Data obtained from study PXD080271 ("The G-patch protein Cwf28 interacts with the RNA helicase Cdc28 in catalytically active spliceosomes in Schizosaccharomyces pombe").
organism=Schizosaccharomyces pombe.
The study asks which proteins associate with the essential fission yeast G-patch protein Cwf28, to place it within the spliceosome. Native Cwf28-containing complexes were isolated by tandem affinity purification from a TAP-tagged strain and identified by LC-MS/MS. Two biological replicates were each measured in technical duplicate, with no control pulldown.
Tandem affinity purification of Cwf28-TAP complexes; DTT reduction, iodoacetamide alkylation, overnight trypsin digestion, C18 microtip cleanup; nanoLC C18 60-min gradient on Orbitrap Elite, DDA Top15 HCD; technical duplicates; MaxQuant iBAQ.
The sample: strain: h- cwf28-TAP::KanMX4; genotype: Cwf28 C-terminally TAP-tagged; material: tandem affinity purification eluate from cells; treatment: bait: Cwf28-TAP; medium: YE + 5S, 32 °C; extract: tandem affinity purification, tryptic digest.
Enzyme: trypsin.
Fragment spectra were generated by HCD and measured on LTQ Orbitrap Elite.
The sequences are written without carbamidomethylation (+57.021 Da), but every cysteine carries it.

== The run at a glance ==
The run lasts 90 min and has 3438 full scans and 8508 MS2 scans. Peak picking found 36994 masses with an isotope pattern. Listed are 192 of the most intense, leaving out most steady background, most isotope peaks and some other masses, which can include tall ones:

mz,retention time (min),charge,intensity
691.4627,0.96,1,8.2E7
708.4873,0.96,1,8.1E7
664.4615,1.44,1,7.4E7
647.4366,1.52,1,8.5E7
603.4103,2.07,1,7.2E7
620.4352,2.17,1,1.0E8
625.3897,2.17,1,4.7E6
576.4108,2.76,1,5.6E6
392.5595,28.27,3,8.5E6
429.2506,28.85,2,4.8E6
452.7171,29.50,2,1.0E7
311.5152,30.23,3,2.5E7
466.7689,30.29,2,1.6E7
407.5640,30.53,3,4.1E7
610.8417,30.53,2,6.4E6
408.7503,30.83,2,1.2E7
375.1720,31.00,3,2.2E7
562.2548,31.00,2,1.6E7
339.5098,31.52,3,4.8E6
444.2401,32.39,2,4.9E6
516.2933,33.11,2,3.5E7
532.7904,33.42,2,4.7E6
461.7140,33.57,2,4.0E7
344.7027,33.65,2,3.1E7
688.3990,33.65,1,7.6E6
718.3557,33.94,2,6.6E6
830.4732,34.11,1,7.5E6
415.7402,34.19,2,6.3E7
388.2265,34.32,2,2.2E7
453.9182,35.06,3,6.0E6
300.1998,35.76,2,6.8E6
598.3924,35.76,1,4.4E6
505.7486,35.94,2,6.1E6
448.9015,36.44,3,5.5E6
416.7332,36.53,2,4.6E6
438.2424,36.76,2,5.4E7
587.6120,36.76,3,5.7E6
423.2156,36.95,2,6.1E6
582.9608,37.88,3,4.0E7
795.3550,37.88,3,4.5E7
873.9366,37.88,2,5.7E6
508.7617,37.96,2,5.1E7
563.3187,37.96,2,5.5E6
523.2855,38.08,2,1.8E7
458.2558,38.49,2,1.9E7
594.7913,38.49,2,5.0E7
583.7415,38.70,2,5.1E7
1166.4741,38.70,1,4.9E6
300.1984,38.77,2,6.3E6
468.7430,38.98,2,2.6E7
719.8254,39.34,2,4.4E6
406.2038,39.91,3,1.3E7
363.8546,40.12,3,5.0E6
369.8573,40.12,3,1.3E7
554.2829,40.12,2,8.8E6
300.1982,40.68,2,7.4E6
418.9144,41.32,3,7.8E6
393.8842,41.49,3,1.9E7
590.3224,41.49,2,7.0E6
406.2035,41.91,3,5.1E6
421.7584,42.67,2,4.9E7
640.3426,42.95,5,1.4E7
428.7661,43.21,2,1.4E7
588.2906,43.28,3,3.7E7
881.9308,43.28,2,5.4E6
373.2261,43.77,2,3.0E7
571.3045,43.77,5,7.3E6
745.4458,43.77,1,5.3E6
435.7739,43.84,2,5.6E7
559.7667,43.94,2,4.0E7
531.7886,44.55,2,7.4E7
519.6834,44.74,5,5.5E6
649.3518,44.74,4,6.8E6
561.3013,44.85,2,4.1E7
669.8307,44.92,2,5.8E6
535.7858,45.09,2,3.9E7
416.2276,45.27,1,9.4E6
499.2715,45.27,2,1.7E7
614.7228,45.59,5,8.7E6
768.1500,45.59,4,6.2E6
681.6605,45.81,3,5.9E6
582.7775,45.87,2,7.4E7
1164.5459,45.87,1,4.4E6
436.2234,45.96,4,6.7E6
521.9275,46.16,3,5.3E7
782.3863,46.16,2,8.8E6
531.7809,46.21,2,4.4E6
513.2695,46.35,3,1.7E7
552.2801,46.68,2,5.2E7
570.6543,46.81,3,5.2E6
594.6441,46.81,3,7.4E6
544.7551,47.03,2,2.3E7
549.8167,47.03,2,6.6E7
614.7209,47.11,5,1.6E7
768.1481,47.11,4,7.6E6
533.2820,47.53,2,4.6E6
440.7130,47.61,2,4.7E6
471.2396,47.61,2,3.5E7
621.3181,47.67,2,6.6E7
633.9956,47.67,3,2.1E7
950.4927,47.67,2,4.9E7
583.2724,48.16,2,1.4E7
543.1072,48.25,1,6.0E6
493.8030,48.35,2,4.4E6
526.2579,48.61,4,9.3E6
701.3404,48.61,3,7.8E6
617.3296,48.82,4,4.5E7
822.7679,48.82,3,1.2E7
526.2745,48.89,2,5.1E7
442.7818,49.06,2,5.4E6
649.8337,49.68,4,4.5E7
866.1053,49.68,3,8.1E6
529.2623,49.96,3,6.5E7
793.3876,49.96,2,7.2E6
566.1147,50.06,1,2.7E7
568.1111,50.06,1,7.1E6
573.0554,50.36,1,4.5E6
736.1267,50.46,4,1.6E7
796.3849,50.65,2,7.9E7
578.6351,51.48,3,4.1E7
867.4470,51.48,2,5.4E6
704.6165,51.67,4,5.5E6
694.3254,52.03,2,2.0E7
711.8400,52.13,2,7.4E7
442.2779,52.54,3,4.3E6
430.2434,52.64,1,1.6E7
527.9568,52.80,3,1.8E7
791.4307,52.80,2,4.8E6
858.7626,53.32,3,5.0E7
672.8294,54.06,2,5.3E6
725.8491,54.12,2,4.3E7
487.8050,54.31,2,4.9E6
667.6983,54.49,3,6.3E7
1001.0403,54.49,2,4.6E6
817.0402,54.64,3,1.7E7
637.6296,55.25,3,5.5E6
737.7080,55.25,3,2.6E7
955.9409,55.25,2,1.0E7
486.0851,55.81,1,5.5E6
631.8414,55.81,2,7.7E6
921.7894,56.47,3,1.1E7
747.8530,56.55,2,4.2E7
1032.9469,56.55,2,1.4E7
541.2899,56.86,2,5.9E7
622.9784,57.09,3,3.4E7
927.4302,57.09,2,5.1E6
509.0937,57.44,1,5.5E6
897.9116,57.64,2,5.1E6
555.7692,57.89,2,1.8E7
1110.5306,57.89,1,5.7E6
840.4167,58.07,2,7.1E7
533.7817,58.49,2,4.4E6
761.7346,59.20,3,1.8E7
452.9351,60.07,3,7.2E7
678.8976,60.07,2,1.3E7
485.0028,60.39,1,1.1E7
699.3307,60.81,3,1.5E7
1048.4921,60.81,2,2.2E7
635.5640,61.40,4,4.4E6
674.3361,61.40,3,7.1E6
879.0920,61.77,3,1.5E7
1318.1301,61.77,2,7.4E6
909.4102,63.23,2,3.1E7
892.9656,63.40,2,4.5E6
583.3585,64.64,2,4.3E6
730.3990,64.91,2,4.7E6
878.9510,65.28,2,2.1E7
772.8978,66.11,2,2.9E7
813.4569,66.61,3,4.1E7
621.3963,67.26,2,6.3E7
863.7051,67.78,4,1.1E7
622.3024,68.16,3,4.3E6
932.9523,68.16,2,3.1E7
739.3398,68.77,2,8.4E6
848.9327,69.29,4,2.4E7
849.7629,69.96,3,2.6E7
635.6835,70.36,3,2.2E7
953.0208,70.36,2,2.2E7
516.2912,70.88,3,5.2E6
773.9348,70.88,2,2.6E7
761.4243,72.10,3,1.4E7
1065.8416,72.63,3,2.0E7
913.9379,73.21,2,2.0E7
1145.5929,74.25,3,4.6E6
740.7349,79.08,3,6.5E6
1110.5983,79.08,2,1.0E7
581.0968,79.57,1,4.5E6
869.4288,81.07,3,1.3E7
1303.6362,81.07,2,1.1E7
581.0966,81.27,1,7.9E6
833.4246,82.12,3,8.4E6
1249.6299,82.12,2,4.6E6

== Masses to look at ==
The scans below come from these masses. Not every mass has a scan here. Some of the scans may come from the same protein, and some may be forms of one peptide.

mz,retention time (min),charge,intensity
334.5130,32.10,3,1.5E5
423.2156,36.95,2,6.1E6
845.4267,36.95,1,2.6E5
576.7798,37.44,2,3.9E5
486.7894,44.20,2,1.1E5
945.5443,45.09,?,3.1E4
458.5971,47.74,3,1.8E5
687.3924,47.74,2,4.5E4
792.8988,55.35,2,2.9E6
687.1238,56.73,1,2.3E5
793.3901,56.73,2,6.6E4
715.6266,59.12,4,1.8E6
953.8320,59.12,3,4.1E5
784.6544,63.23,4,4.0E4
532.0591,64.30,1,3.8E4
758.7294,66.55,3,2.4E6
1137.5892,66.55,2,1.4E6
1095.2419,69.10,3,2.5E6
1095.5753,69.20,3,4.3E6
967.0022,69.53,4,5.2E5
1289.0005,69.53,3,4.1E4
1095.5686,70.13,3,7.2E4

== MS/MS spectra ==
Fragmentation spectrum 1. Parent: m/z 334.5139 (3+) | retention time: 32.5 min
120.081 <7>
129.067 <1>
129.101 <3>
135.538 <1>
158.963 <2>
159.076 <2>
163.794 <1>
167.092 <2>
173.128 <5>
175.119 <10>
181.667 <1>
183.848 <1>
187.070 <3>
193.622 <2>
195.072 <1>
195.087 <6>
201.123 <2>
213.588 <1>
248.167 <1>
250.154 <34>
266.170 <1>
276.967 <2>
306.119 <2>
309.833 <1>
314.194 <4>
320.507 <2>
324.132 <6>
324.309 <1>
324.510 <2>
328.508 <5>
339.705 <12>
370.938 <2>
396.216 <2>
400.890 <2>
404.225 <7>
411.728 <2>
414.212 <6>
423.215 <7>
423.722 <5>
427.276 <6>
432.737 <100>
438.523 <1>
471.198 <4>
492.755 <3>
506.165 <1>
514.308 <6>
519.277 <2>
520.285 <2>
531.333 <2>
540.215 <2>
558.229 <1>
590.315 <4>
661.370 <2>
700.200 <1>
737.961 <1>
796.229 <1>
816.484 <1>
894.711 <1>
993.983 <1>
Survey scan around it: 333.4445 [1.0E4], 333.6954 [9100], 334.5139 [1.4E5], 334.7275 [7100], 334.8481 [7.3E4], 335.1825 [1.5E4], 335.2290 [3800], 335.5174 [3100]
Annotated peaks:
ion	m/z
y1	175.119
y4	531.333
y4^2	266.170
y5^2	339.705
y6^2	404.225
y7^2	432.737
b2	195.087
b3	324.132
b4	471.198
b5	558.229
b7^2	414.212
y2-17	314.194
y3-17	427.276
y4-17	514.308
y5-17	661.370
b3-18	306.119
b5-18	540.215
a2	167.092
precursor-18^3	328.508
int GE-28	159.076
int SL-28	173.128
int GE	187.070
int SL	201.123
imm(F)	120.081
Possible sequences: {"HGEFSLRR": 0.99}
Protein: Elongator complex protein 1 (elp1, O59704)

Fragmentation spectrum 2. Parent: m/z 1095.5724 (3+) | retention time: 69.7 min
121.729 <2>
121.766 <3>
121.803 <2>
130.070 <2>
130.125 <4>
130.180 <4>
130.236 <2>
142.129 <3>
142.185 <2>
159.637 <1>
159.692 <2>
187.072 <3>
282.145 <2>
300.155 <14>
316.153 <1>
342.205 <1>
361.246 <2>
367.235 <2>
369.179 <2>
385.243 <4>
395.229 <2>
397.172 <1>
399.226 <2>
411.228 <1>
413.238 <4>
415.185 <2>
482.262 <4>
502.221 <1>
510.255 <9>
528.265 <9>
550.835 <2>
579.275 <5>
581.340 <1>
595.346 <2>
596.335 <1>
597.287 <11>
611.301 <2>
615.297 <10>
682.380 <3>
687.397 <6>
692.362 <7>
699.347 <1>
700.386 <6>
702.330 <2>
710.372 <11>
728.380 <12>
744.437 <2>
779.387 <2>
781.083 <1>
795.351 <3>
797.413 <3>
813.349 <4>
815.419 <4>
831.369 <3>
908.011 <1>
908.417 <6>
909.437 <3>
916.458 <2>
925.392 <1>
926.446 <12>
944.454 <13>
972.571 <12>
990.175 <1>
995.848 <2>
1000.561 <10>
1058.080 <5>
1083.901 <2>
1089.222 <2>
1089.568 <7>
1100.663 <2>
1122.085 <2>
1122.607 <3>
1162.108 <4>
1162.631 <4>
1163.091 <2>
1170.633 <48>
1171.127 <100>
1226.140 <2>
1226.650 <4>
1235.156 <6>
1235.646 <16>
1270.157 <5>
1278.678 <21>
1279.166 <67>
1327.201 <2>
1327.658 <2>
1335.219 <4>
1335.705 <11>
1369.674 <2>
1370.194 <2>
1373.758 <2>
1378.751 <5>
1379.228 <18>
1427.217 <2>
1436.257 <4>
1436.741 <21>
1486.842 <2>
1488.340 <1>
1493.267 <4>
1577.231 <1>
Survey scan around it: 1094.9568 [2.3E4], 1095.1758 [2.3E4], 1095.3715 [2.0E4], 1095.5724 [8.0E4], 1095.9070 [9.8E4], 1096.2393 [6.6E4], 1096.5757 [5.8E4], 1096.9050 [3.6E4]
Annotated peaks:
ion	m/z
y3	361.246
y10	972.571
y11	1100.663
y11^2	550.835
y13	1373.758
y13^2	687.397
y14	1486.842
y17^2	908.011
y19^2	1000.561
y20^2	1058.080
y21^2	1122.607
y22^2	1171.127
y23^2	1235.646
y24^2	1279.166
y25^2	1335.705
y26^2	1379.228
y27^2	1436.741
y28^2	1493.267
y28^3	995.848
b2	187.072
b3	300.155
b4	413.238
b5	528.265
b6	615.297
b7	728.380
b8	815.419
b9	944.454
b27^2	1427.217
y22-18^2	1162.108
y22-17^2	1162.631
y23-18^2	1226.650
y24-18^2	1270.157
y25-17^2	1327.201
y26-18^2	1370.194
b3-18	282.145
b4-18	395.229
b5-18	510.255
b6-18	597.287
b7-18	710.372
b8-18	797.413
b9-18	926.446
a4	385.243
a7	700.386
a9	916.458
precursor-18^3	1089.568
int LDS	316.153
int LLD	342.205
int GLLD	399.226
Possible sequences: {"EGLLDSISEPQ[Deamidated]DGQQSLLSWKPSGSVLATIK": 0.95}
Protein: Elongator complex protein 1 (elp1, O59704)

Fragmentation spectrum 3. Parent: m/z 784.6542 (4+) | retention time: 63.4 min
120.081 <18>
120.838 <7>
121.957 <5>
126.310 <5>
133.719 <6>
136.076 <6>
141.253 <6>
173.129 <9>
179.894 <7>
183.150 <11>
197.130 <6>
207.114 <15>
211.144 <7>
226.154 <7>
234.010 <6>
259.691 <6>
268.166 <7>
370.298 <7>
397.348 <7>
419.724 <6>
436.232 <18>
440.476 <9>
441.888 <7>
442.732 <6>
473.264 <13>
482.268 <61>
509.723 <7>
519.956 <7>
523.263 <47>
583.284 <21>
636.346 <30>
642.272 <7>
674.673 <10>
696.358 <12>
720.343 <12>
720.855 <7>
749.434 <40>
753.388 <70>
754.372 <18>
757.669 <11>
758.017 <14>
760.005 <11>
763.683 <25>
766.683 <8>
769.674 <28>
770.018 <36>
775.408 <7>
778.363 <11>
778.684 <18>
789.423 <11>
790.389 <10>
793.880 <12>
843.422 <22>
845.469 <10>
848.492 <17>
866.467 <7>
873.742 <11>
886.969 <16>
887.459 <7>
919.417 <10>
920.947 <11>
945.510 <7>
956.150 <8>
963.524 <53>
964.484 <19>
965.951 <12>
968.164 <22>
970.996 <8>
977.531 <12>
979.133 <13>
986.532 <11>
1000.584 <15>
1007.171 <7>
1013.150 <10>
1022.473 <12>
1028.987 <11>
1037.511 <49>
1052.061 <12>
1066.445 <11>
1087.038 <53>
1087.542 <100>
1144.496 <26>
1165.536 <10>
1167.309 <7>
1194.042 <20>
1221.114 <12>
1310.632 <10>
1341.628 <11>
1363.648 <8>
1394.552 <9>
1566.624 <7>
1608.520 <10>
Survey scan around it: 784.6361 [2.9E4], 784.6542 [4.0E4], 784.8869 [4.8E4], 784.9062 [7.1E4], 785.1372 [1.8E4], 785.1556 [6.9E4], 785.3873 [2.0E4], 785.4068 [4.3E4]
Annotated peaks:
ion	m/z
y5	583.284
y6	696.358
y7	753.388
y8	866.467
y9	963.524
y9^2	482.268
y16^2	886.969
b9	1066.445
b10	1165.536
b12	1363.648
b18^2	1037.511
b19^2	1087.038
y9-18	945.510
y9-18^2	473.264
y18-17^2	977.531
b18-17^2	1028.987
a2	207.114
int PIG	268.166
imm(F)	120.081
imm(Y)	136.076
b19^2 13C	1087.542
Possible sequences: {"SFPKPCSDFVVVPVHETFVPIGLTSYGR": 0.90}
Protein: Elongator complex protein 1 (elp1, O59704)

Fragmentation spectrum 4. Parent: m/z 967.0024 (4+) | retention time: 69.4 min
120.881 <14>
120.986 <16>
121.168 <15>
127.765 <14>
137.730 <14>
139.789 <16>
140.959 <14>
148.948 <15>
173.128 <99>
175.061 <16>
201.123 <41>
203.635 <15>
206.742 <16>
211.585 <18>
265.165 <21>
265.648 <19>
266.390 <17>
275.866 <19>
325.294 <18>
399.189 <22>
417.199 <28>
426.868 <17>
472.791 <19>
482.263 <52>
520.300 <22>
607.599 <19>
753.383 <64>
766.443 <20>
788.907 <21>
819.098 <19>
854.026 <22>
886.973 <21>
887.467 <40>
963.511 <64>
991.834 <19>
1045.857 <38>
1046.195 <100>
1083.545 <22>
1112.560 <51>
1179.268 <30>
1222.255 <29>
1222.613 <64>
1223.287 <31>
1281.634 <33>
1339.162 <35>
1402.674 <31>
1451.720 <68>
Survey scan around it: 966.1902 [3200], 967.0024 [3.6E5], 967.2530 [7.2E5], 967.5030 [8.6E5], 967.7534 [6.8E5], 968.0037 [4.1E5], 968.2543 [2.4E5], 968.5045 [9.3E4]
Relative to scan 3, this peptide measures about 729.39 Da heavier. The peaks in common include that scan's y7, y9, y9^2 and y16^2. Moved by the same mass, divided by the ion's charge: that scan's b19^2 to 1451.720 (b26^2 here).
Annotated peaks:
ion	m/z
y7	753.383
y9	963.511
y9^2	482.263
y14^2	788.907
y16^2	886.973
y28^3	1045.857
y29^3	1083.545
y30^3	1112.560
y32^3	1179.268
b2	201.123
b4	417.199
b26^2	1451.720
y23-17^2	1281.634
b4-18	399.189
a2	173.128
y28^3 13C	1046.195
Possible sequences: {"SIESISLSFPKPCSDFVVVPVHETFVPIGLTSYGR": 0.90}
Protein: Elongator complex protein 1 (elp1, O59704)

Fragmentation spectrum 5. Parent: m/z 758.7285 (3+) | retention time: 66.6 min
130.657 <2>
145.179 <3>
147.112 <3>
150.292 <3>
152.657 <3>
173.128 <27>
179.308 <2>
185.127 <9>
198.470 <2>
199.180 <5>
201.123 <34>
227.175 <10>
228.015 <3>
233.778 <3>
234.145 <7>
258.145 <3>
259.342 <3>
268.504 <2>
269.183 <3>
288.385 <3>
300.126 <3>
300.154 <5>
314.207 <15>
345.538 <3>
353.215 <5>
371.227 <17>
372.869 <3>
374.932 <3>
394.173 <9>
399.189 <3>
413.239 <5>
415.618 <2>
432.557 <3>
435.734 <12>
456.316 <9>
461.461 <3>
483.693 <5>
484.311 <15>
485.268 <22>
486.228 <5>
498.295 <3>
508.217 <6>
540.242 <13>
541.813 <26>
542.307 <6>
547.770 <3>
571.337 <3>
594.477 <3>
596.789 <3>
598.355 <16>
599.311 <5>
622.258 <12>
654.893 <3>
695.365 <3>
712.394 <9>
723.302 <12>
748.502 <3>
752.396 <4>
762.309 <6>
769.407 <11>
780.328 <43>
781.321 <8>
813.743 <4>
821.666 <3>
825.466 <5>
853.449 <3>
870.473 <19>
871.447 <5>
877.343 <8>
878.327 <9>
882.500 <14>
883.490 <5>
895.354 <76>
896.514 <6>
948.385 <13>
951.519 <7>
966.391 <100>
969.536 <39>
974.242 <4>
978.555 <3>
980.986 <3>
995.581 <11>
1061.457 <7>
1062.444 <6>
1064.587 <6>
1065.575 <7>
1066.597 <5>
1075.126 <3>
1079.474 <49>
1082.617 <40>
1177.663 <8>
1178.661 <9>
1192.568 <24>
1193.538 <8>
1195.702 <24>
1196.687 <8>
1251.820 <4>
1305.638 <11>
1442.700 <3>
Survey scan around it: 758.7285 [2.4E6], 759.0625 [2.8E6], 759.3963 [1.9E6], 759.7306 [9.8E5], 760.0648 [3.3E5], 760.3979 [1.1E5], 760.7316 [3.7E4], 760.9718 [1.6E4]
Annotated peaks:
ion	m/z
y1	147.112
y2	234.145
y3	394.173
y4	508.217
y5	622.258
y6	723.302
y7	780.328
y8	895.354
y9	966.391
y9^2	483.693
y10	1079.474
y10^2	540.242
y11	1192.568
y11^2	596.789
y12	1305.638
y19^2	980.986
b2	201.123
b3	314.207
b4	371.227
b5	484.311
b6	571.337
b9	870.473
b10	969.536
b11	1082.617
b12	1195.702
y7-18	762.309
y8-18	877.343
y8-17	878.327
y9-18	948.385
y10-18	1061.457
y10-17	1062.444
b4-18	353.215
b9-17	853.449
b10-18	951.519
b11-17	1065.575
b12-17	1178.661
a2	173.128
a5	456.316
int LA	185.127
int LL-28	199.180
int LL	227.175
int GLS	258.145
int LAD	300.154
int LLAD	413.239
Possible sequences: {"SLLGLSGNQVLLLADGTNNCSK": 0.99}
Protein: Elongator complex protein 1 (elp1, O59704)

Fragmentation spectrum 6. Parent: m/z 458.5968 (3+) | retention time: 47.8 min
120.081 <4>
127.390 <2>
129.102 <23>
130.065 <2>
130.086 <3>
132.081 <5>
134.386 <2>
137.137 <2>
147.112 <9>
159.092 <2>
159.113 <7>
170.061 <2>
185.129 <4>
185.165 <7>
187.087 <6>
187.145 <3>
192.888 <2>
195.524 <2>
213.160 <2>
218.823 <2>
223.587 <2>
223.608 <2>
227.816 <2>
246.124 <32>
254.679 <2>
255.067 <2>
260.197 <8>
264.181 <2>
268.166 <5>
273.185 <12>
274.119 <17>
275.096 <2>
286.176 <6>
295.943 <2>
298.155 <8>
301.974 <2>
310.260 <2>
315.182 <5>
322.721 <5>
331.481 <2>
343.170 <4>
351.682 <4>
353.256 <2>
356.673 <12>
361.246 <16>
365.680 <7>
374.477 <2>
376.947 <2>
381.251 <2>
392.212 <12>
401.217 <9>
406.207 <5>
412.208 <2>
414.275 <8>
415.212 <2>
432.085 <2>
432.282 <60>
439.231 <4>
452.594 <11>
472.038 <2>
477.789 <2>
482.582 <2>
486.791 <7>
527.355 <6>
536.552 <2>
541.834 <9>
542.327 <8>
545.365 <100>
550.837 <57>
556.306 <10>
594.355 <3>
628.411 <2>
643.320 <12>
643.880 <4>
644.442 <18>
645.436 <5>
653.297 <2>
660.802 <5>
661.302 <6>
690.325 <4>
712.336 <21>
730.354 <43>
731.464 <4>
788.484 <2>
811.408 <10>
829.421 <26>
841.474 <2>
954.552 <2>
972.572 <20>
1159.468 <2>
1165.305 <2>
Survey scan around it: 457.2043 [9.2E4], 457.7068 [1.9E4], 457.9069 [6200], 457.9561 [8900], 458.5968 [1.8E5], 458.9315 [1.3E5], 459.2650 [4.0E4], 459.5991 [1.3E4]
Compared with scan 2, this peptide measures about 1910.93 Da lighter. Recurring here: scan 2's y3, y10 and y11^2.
Annotated peaks:
ion	m/z
y1	147.112
y2	260.197
y3	361.246
y4	432.282
y5	545.365
y5^2	273.185
y6	644.442
y6^2	322.721
y7	731.464
y8	788.484
y10	972.572
y10^2	486.791
y11^2	550.837
y12^2	643.880
b2	274.119
b6	643.320
b7	730.354
b7^2	365.680
b8	829.421
b8^2	415.212
y1-18	129.102
y1-17	130.086
y4-18	414.275
y5-18	527.355
y5-18^2	264.181
y10-18	954.552
y10-18^2	477.789
y11-18^2	541.834
y11-17^2	542.327
b7-18	712.336
b7-18^2	356.673
b8-18	811.408
b8-18^2	406.207
a2	246.124
precursor-18^3	452.594
int LA	185.129
int VL-28	185.165
int VL	213.160
int LAT-18	268.166
int LAT	286.176
int WK	315.182
imm(W)	159.092
Possible sequences: {"SWKPSGSVLATIK": 0.99}
Protein: Elongator complex protein 1 (elp1, O59704)

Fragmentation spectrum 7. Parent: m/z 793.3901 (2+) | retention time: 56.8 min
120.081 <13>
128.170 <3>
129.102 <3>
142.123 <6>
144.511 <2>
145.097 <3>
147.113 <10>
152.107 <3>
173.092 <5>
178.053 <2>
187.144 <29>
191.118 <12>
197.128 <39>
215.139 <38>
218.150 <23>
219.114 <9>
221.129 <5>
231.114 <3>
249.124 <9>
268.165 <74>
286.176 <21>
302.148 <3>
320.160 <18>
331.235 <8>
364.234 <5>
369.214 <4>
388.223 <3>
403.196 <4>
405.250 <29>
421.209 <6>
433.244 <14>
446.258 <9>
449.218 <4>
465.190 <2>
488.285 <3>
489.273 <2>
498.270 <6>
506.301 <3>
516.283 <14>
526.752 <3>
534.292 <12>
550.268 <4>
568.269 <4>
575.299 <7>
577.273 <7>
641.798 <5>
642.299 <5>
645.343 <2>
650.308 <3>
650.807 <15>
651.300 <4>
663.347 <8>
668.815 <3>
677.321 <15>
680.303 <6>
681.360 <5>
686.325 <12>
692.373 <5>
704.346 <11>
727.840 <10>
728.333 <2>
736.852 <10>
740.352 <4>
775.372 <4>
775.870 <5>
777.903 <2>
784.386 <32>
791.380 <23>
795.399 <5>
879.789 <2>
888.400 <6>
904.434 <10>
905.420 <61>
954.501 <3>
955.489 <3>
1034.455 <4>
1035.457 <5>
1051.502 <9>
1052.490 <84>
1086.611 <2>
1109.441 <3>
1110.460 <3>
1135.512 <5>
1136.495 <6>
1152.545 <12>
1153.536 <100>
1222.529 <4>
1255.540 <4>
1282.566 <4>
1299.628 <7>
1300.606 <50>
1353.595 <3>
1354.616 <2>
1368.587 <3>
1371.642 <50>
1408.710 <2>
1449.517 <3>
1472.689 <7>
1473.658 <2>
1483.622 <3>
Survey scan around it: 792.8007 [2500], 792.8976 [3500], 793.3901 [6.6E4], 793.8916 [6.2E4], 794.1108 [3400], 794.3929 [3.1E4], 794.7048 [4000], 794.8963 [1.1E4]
Annotated peaks:
ion	m/z
y1	147.113
y2	218.150
y3	331.235
y4	446.258
y5	575.299
y6	704.346
y7	791.380
y8	905.420
y9	1052.490
y9^2	526.752
y10	1153.536
y10^2	577.273
y11	1300.606
y11^2	650.807
y12	1371.642
y12^2	686.325
y13	1472.689
y13^2	736.852
b2	215.139
b3	286.176
b4	433.244
b5	534.292
b6	681.360
b7	795.399
b11	1255.540
y1-18	129.102
y8-17	888.400
y9-17	1035.457
y10-18^2	568.269
y11-18^2	641.798
y11-17^2	642.299
y12-17	1354.616
y12-18^2	677.321
y13-18^2	727.840
y13-17^2	728.333
b2-18	197.128
b3-18	268.165
b5-18	516.283
b6-18	663.347
a2	187.144
a4	405.250
a5	506.301
precursor-18^2	784.386
int TA-28	145.097
int TA	173.092
int AF-28	191.118
int AF	219.114
int FT-28	221.129
int FT-18	231.114
int FT	249.124
int TAF-18	302.148
int TAF	320.160
int TAFT	421.209
imm(F)	120.081
Possible sequences: {"LTAFTFNSQ[Deamidated]EDIAK": 0.99}
Protein: Elongator complex protein 1 (elp1, O59704)

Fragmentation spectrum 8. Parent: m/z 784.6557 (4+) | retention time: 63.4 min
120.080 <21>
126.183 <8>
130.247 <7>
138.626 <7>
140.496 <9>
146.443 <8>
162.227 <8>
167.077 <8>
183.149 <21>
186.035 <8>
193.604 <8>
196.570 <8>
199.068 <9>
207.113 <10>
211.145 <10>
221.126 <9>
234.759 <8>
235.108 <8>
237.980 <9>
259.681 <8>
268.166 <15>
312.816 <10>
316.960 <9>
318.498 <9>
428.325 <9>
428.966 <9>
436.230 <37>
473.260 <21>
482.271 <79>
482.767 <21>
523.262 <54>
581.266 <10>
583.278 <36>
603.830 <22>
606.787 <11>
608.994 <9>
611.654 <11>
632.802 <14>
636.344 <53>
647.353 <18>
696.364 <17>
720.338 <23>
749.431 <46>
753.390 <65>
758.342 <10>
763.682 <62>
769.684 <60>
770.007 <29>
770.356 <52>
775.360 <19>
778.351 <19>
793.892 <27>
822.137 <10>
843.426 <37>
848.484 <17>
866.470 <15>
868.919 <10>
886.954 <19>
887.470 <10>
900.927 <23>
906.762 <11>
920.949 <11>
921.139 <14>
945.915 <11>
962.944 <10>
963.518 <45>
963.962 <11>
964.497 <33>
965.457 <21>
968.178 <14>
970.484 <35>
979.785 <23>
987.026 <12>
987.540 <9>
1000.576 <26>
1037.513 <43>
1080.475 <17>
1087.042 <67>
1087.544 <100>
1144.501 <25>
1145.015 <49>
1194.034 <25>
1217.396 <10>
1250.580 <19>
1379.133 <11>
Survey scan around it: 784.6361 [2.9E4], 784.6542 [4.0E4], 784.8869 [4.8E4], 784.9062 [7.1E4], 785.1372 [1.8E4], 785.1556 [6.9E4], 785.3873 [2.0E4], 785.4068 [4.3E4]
Same precursor as scan 3 and at about the same time. The peaks in common include that scan's b19^2, y5, y6, y7, y8, y9, y9^2 and y16^2.
Annotated peaks:
ion	m/z
y5	583.278
y6	696.364
y7	753.390
y8	866.470
y9	963.518
y9^2	482.271
y16^2	886.954
b2	235.108
b11^2	632.802
b17^2	963.962
b18^2	1037.513
b19^2	1087.042
y9-18^2	473.260
y12-17^2	647.353
a2	207.113
int PIG	268.166
imm(F)	120.080
b19^2 13C	1087.544
Possible sequences: {"SFPKPCSDFVVVPVHETFVPIGLTSYGR": 0.90}
Protein: Elongator complex protein 1 (elp1, O59704)

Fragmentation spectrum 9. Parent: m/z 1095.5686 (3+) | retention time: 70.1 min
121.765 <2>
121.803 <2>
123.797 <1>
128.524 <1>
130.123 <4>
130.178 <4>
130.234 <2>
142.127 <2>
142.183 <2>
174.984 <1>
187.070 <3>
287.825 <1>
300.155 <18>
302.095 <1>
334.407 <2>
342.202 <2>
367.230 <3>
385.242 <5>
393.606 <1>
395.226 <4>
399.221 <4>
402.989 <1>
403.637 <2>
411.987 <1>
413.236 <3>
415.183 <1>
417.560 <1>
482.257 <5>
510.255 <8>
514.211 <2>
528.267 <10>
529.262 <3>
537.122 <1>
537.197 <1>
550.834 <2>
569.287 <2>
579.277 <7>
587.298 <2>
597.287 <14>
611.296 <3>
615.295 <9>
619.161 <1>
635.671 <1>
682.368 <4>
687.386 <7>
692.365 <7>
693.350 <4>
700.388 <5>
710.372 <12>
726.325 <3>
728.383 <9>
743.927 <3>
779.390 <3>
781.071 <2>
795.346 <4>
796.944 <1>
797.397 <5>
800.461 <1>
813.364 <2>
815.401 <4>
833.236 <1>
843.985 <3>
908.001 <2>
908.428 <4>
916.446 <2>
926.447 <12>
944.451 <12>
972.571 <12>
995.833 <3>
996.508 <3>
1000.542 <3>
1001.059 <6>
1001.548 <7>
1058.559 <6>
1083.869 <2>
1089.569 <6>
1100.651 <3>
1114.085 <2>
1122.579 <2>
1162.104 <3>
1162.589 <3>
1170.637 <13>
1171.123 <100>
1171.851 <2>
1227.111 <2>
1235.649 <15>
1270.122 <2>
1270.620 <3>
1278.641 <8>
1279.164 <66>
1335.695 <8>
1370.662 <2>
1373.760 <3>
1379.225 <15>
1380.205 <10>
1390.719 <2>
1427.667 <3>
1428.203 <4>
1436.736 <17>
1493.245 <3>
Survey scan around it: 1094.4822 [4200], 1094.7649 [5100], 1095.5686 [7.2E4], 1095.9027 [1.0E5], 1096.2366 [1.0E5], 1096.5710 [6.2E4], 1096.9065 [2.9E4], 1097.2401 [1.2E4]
The same precursor as scan 2 and at about the same time. A modification may sit on another residue here, which would move the fragments between the two sites. Shared peaks include that scan's y17^2, y22^2, y23^2, y24^2, y25^2, y26^2, y27^2 and y28^2.
Annotated peaks:
ion	m/z
y10	972.571
y11	1100.651
y11^2	550.834
y13	1373.760
y13^2	687.386
y14^2	743.927
y15^2	800.461
y16^2	843.985
y17^2	908.001
y19^2	1001.059
y20^2	1058.559
y21^2	1122.579
y22^2	1171.123
y23^2	1235.649
y24^2	1279.164
y25^2	1335.695
y26^2	1379.225
y27^2	1436.736
y28^2	1493.245
b2	187.070
b3	300.155
b4	413.236
b5	528.267
b6	615.295
b7	728.383
b8	815.401
b9	944.451
b26^2	1370.662
y21-17^2	1114.085
y22-18^2	1162.104
y22-17^2	1162.589
y23-17^2	1227.111
y24-17^2	1270.620
y27-17^2	1428.203
b4-18	395.226
b5-18	510.255
b6-18	597.287
b7-18	710.372
b8-18	797.397
b9-18	926.447
a4	385.242
a6	587.298
a7	700.388
precursor-18^3	1089.569
int DGQ[Deamidated]	302.095
int LLD	342.202
int GLLD	399.221
Possible sequences: {"EGLLDSISEPQDGQ[Deamidated]QSLLSWKPSGSVLATIK": 0.55, "EGLLDSISEPQDGQQ[Deamidated]SLLSWKPSGSVLATIK": 0.40}
Too few site-determining ions to place the modification firmly.
Protein: Elongator complex protein 1 (elp1, O59704)

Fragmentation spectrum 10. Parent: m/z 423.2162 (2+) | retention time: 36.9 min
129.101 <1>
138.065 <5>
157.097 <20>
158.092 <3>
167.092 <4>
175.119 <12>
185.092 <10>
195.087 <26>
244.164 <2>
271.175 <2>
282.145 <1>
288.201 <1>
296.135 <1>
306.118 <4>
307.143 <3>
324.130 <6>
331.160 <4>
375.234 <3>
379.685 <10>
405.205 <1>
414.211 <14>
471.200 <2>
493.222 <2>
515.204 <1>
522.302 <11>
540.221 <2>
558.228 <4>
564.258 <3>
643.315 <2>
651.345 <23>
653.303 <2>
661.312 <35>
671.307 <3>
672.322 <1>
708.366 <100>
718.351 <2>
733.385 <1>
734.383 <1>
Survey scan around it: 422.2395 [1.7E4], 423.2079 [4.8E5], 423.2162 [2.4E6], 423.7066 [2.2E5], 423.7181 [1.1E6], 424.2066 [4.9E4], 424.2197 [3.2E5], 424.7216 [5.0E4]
Against scan 1, this peptide measures about 156.10 Da lighter. Recurring here: scan 1's b2, b3, b4, b5 and y1. Moved by the same mass: that scan's y4 to 375.234 (y3 here).
Annotated peaks:
ion	m/z
y1	175.119
y2	288.201
y3	375.234
y4	522.302
y5	651.345
y6	708.366
b2	195.087
b3	324.130
b4	471.200
b5	558.228
b6	671.307
y1-17	158.092
y2-17	271.175
b3-18	306.118
b5-18	540.221
b6-18	653.303
a2	167.092
a3	296.135
a6	643.315
precursor-18^2	414.211
Possible sequences: {"HGEFSLR": 0.99}
Protein: Elongator complex protein 1 (elp1, O59704)
Probable second peptide in the scan: SPPAWCK, charge 2, m/z 423.20; its peaks: b2 185.092, b3 282.145, y2 307.143, y3 493.222, y4 564.258, y5 661.312

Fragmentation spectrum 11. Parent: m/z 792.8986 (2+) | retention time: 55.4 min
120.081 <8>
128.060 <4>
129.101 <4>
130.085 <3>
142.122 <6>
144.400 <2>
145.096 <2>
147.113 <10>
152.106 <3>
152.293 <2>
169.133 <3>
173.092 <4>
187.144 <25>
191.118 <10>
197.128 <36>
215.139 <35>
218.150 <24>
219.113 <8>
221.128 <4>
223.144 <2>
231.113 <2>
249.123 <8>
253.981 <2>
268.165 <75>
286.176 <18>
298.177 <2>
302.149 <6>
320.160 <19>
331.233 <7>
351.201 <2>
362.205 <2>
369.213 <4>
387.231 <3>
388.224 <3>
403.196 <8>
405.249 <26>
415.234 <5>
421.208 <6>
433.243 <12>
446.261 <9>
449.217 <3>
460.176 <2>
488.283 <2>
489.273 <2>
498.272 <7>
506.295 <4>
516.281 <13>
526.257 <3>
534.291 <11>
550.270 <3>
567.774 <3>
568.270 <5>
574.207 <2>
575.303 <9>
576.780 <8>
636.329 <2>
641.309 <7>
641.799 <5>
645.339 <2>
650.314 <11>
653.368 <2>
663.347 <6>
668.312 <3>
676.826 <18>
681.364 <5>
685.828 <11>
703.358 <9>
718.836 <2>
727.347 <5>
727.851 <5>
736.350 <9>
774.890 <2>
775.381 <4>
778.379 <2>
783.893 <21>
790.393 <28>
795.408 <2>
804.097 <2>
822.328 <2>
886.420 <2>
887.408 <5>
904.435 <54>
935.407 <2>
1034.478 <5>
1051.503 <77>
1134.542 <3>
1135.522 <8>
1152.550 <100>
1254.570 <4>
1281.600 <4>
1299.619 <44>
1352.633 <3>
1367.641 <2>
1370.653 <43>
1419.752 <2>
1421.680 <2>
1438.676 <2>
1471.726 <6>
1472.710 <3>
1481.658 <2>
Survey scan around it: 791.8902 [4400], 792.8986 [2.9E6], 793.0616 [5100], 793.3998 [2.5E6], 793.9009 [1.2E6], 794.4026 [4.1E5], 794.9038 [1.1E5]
Compared with scan 7, the neutral mass is about 0.98 Da lighter. The peaks in common include that scan's b5, b6, b7, y1, y2, y3, y4 and y5. Moved by the same mass: scan 7's b11 to 1254.570, y6 to 703.358, y7 to 790.393, y8 to 904.435, y9 to 1051.503.
Annotated peaks:
ion	m/z
y1	147.113
y2	218.150
y3	331.233
y4	446.261
y5	575.303
y6	703.358
y7	790.393
y8	904.435
y9	1051.503
y9^2	526.257
y10	1152.550
y10^2	576.780
y11	1299.619
y11^2	650.314
y12	1370.653
y12^2	685.828
y13^2	736.350
b2	215.139
b3	286.176
b4	433.243
b5	534.291
b6	681.364
b7	795.408
b11	1254.570
b12	1367.641
b13	1438.676
y1-18	129.101
y1-17	130.085
y8-18	886.420
y8-17	887.408
y9-17	1034.478
y10-18	1134.542
y10-17	1135.522
y10-18^2	567.774
y10-17^2	568.270
y11-18	1281.600
y11-18^2	641.309
y11-17^2	641.799
y12-18^2	676.826
y13-18^2	727.347
b2-18	197.128
b3-18	268.165
b4-18	415.234
b5-18	516.281
b6-18	663.347
b7-17	778.379
a2	187.144
a4	405.249
a5	506.295
a6	653.368
precursor-18^2	783.893
int TA-28	145.096
int TA	173.092
int AF-28	191.118
int AF	219.113
int FT-28	221.128
int FT-18	231.113
int FT	249.123
int TAF-18	302.149
int TAF	320.160
int TAFT	421.208
imm(F)	120.081
y13-18^2 13C	727.851
Possible sequences: {"LTAFTFNSQEDIAK": 0.99}
Protein: Elongator complex protein 1 (elp1, O59704)

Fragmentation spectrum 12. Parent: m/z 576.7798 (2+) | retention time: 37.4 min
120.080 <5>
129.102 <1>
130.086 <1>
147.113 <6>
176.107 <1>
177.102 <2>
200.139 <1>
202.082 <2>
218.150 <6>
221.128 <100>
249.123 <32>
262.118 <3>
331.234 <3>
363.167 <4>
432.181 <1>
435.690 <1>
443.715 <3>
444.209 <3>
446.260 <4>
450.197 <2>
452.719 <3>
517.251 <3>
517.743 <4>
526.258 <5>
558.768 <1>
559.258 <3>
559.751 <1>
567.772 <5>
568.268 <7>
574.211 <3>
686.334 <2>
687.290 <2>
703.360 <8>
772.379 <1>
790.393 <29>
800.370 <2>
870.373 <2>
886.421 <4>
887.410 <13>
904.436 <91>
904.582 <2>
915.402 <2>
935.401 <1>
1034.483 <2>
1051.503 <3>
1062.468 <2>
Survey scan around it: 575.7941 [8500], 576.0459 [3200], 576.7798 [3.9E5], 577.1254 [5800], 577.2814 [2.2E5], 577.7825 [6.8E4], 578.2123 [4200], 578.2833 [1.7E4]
Against scan 11, this peptide measures about 432.24 Da lighter. Recurring here: that scan's y2, y3, y4, y6, y7, y8, y9 and y9^2. Moved by the same mass: that scan's b6 to 249.123 (b2 here), b7 to 363.167 (b3 here), b12 to 935.401 (b8 here).
Annotated peaks:
ion	m/z
y1	147.113
y2	218.150
y3	331.234
y4	446.260
y6	703.360
y7	790.393
y8	904.436
y8^2	452.719
y9	1051.503
y9^2	526.258
b2	249.123
b3	363.167
b4	450.197
b8	935.401
y1-18	129.102
y1-17	130.086
y2-18	200.139
y6-17	686.334
y7-18	772.379
y8-18	886.421
y8-17	887.410
y8-18^2	443.715
y8-17^2	444.209
y9-17	1034.483
y9-18^2	517.251
y9-17^2	517.743
a2	221.128
precursor-18^2	567.772
precursor-17^2	568.268
int NS	202.082
int FN	262.118
imm(F)	120.080
Possible sequences: {"TFNSQEDIAK": 0.99}
Protein: Elongator complex protein 1 (elp1, O59704)

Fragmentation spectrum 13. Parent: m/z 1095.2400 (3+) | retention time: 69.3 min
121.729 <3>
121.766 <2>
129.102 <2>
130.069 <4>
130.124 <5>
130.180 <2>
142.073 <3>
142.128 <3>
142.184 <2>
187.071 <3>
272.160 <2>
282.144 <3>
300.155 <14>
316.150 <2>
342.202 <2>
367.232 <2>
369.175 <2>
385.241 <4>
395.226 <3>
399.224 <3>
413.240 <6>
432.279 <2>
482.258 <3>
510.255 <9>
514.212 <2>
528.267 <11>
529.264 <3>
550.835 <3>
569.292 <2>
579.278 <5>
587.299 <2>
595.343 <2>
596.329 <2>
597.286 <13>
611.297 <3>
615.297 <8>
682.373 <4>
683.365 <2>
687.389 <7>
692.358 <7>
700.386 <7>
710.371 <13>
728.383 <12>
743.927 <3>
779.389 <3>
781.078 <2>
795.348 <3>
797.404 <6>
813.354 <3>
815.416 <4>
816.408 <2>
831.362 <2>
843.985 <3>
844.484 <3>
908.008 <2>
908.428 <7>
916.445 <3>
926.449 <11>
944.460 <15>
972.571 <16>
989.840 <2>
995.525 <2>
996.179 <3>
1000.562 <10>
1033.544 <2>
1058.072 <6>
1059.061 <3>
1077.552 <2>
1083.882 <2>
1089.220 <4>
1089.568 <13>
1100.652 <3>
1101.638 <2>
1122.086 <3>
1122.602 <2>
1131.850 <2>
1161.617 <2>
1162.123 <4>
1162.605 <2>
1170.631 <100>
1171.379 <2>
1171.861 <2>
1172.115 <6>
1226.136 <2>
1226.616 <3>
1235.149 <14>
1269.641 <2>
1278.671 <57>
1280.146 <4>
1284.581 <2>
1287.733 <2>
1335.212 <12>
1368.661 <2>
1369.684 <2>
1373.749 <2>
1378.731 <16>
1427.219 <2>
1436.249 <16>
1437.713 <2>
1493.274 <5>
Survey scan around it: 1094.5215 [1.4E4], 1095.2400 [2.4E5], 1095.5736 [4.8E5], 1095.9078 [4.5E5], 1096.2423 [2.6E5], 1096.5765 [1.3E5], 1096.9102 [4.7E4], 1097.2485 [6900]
Compared with scan 2, this peptide measures about 1.00 Da lighter. Shared peaks include scan 2's b9, y10, y11, y11^2, y13^2, y17^2, y19^2 and y20^2. Moved by the same mass, divided by the ion's charge: scan 2's y21^2 to 1122.086, y22^2 to 1170.631, y23^2 to 1235.149, y24^2 to 1278.671, y25^2 to 1335.212.
Annotated peaks:
ion	m/z
y4	432.279
y10	972.571
y11	1100.652
y11^2	550.835
y13^2	687.389
y14^2	743.927
y16^2	843.985
y17^2	908.008
y19^2	1000.562
y20^2	1058.072
y21^2	1122.086
y22^2	1170.631
y23^2	1235.149
y24^2	1278.671
y25^2	1335.212
y26^2	1378.731
y27^2	1436.249
y28^3	995.525
b2	187.071
b3	300.155
b4	413.240
b5	528.267
b6	615.297
b7	728.383
b8	815.416
b9	944.460
b12	1284.581
y1-18	129.102
y22-18^2	1161.617
y22-17^2	1162.123
y23-18^2	1226.136
y23-17^2	1226.616
y24-18^2	1269.641
y27-18^2	1427.219
b3-18	282.144
b4-18	395.226
b5-18	510.255
b6-18	597.286
b7-18	710.371
b8-18	797.404
b9-18	926.449
a3	272.160
a4	385.241
a6	587.299
a7	700.386
precursor-18^3	1089.220
precursor-17^3	1089.568
int LDS	316.150
int LLD	342.202
int GLLD	399.224
y16^2 13C	844.484
Possible sequences: {"EGLLDSISEPQDGQQSLLSWKPSGSVLATIK": 0.99}
Protein: Elongator complex protein 1 (elp1, O59704)

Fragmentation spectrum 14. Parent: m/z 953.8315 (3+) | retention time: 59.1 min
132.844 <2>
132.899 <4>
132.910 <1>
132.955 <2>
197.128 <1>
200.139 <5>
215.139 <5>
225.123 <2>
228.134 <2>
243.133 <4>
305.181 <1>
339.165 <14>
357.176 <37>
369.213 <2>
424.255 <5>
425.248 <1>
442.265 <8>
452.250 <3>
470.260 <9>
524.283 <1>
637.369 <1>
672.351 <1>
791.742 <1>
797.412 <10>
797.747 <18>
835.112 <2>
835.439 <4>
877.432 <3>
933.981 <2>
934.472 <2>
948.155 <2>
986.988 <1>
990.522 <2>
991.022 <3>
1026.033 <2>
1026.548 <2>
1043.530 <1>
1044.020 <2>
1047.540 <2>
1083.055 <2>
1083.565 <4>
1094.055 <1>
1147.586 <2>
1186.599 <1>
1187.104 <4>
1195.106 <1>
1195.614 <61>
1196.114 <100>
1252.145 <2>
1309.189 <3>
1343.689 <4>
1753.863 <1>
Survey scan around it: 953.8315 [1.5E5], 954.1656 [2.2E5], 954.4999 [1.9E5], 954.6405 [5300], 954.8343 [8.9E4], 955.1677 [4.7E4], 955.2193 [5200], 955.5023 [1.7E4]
Annotated peaks:
ion	m/z
y3	305.181
y12	1343.689
y12^2	672.351
y15	1753.863
y15^2	877.432
y16^2	933.981
y17^2	990.522
y18^2	1026.033
y19^2	1083.055
y21^2	1195.614
y22^2	1252.145
y22^3	835.112
y23^2	1309.189
b2	243.133
b3	357.176
b4	470.260
y21-18^2	1186.599
y21-17^2	1187.104
b2-18	225.123
b3-18	339.165
b4-18	452.250
a2	215.139
a4	442.265
precursor-17^3	948.155
int IN-28	200.139
int IN	228.134
int PQNAL	524.283
int PQNALI	637.369
y22^3 13C	835.439
y17^2 13C	991.022
y19^2 13C	1083.565
y21^2 13C	1196.114
Possible sequences: {"EINIPQNALISWHPEHANTLYITGK": 0.90}
Protein: Elongator complex protein 1 (elp1, O59704)

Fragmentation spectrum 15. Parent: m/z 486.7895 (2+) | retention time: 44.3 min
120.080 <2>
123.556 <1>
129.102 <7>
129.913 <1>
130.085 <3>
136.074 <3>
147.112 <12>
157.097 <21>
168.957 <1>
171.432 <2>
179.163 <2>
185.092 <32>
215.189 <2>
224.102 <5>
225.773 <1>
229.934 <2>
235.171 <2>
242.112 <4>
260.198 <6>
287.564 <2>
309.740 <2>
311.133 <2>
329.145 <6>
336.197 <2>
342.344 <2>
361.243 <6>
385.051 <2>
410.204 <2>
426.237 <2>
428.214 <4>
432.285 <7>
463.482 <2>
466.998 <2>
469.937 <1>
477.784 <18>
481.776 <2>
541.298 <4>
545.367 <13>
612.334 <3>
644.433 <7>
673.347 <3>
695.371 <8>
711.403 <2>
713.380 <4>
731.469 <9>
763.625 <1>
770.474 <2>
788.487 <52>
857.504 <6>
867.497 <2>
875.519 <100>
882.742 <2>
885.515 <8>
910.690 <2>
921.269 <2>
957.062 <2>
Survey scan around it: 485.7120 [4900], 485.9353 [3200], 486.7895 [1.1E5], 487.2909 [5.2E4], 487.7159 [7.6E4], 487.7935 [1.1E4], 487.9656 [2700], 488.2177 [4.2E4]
Relative to scan 6, the neutral mass is about 401.20 Da lighter. Recurring here: scan 6's y1, y2, y3, y4, y5, y6, y7 and y8. Moved by the same mass: scan 6's b6 to 242.112 (b3 here), b7 to 329.145 (b4 here), b8 to 428.214 (b5 here).
Annotated peaks:
ion	m/z
y1	147.112
y2	260.198
y3	361.243
y4	432.285
y5	545.367
y6	644.433
y7	731.469
y8	788.487
y9	875.519
b2	185.092
b3	242.112
b4	329.145
b5	428.214
b6	541.298
b7	612.334
b8	713.380
y1-18	129.102
y1-17	130.085
y8-18	770.474
y9-18	857.504
b3-18	224.102
b4-18	311.133
b5-18	410.204
b8-18	695.371
a2	157.097
precursor-18^2	477.784
Possible sequences: {"PSGSVLATIK": 0.99}
Protein: Elongator complex protein 1 (elp1, O59704)

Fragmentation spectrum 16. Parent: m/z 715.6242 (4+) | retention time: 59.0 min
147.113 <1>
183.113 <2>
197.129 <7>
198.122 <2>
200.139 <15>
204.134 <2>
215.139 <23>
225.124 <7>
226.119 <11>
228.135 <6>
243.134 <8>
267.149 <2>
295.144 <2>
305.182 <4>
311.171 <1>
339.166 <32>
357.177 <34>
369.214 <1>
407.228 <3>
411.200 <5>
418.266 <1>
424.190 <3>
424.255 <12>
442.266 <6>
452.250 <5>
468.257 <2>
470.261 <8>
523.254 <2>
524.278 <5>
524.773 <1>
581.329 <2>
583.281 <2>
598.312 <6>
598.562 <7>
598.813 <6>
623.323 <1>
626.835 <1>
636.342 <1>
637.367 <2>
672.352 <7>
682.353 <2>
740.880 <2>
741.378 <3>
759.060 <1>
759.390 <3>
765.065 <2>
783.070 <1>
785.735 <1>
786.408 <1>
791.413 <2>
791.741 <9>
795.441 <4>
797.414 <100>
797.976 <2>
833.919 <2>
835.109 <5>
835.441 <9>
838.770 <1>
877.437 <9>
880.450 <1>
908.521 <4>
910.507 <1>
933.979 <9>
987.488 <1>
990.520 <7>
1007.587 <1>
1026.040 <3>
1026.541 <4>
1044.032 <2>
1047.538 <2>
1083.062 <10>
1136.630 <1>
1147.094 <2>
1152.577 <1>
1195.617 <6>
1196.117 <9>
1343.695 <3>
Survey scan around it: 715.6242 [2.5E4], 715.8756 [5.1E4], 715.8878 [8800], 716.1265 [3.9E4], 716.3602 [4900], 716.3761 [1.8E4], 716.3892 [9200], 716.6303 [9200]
The same neutral mass as scan 14, at another charge and at about the same time. Recurring here: that scan's y12^2, y15^2, y16^2, y17^2, y18^2, y19^2, y21^2 and y22^3.
Annotated peaks:
ion	m/z
y1	147.113
y2	204.134
y3	305.182
y4	418.266
y5	581.329
y12	1343.695
y12^2	672.352
y13^2	740.880
y14^2	833.919
y15^2	877.437
y16^2	933.979
y17^2	990.520
y18^2	1026.040
y19^2	1083.062
y20^2	1147.094
y20^3	765.065
y21^2	1195.617
y21^3	797.414
y22^3	835.109
b2	243.134
b3	357.177
b4	470.261
b8	880.450
b2-18	225.124
b3-18	339.166
b4-18	452.250
a2	215.139
a4	442.266
int PQ-28	198.122
int IN-28	200.139
int PQ	226.119
int IN	228.135
int PQNA	411.200
int PQNALI	637.367
y13^2 13C	741.378
y22^3 13C	835.441
y18^2 13C	1026.541
y21^2 13C	1196.117
Possible sequences: {"EINIPQNALISWHPEHANTLYITGK": 0.99}
Protein: Elongator complex protein 1 (elp1, O59704)

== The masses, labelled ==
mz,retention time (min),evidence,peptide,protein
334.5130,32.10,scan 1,HGEFSLRR,elp1
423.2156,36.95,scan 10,HGEFSLR,elp1
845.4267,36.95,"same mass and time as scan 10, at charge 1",HGEFSLR,elp1
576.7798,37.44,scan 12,TFNSQEDIAK,elp1
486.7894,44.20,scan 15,PSGSVLATIK,elp1
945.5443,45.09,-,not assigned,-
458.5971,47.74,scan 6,SWKPSGSVLATIK,elp1
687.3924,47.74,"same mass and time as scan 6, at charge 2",SWKPSGSVLATIK,elp1
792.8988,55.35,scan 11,LTAFTFNSQEDIAK,elp1
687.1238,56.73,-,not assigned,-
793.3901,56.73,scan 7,LTAFTFNSQ[Deamidated]EDIAK,elp1
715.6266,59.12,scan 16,EINIPQNALISWHPEHANTLYITGK,elp1
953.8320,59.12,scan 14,EINIPQNALISWHPEHANTLYITGK,elp1
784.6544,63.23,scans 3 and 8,SFPKPCSDFVVVPVHETFVPIGLTSYGR,elp1
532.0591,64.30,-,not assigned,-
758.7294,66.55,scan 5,SLLGLSGNQVLLLADGTNNCSK,elp1
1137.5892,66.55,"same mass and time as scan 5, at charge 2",SLLGLSGNQVLLLADGTNNCSK,elp1
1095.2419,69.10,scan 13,EGLLDSISEPQDGQQSLLSWKPSGSVLATIK,elp1
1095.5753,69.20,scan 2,EGLLDSISEPQ[Deamidated]DGQQSLLSWKPSGSVLATIK,elp1
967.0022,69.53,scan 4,SIESISLSFPKPCSDFVVVPVHETFVPIGLTSYGR,elp1
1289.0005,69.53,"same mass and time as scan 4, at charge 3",SIESISLSFPKPCSDFVVVPVHETFVPIGLTSYGR,elp1
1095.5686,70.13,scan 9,EGLLDSISEPQDGQ[Deamidated]QSLLSWKPSGSVLATIK (site uncertain),elp1

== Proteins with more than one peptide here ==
- Scans 1, 2, 3, 4, 5, 6, 7, 8, 9, 10, 11, 12, 13, 14, 15 and 16: 11 peptides of Elongator complex protein 1 (elp1, O59704). These scans cover residues 241-271, 291-298, 339-363, 442-455, 472-493 and 546-580 of its 1253 residues.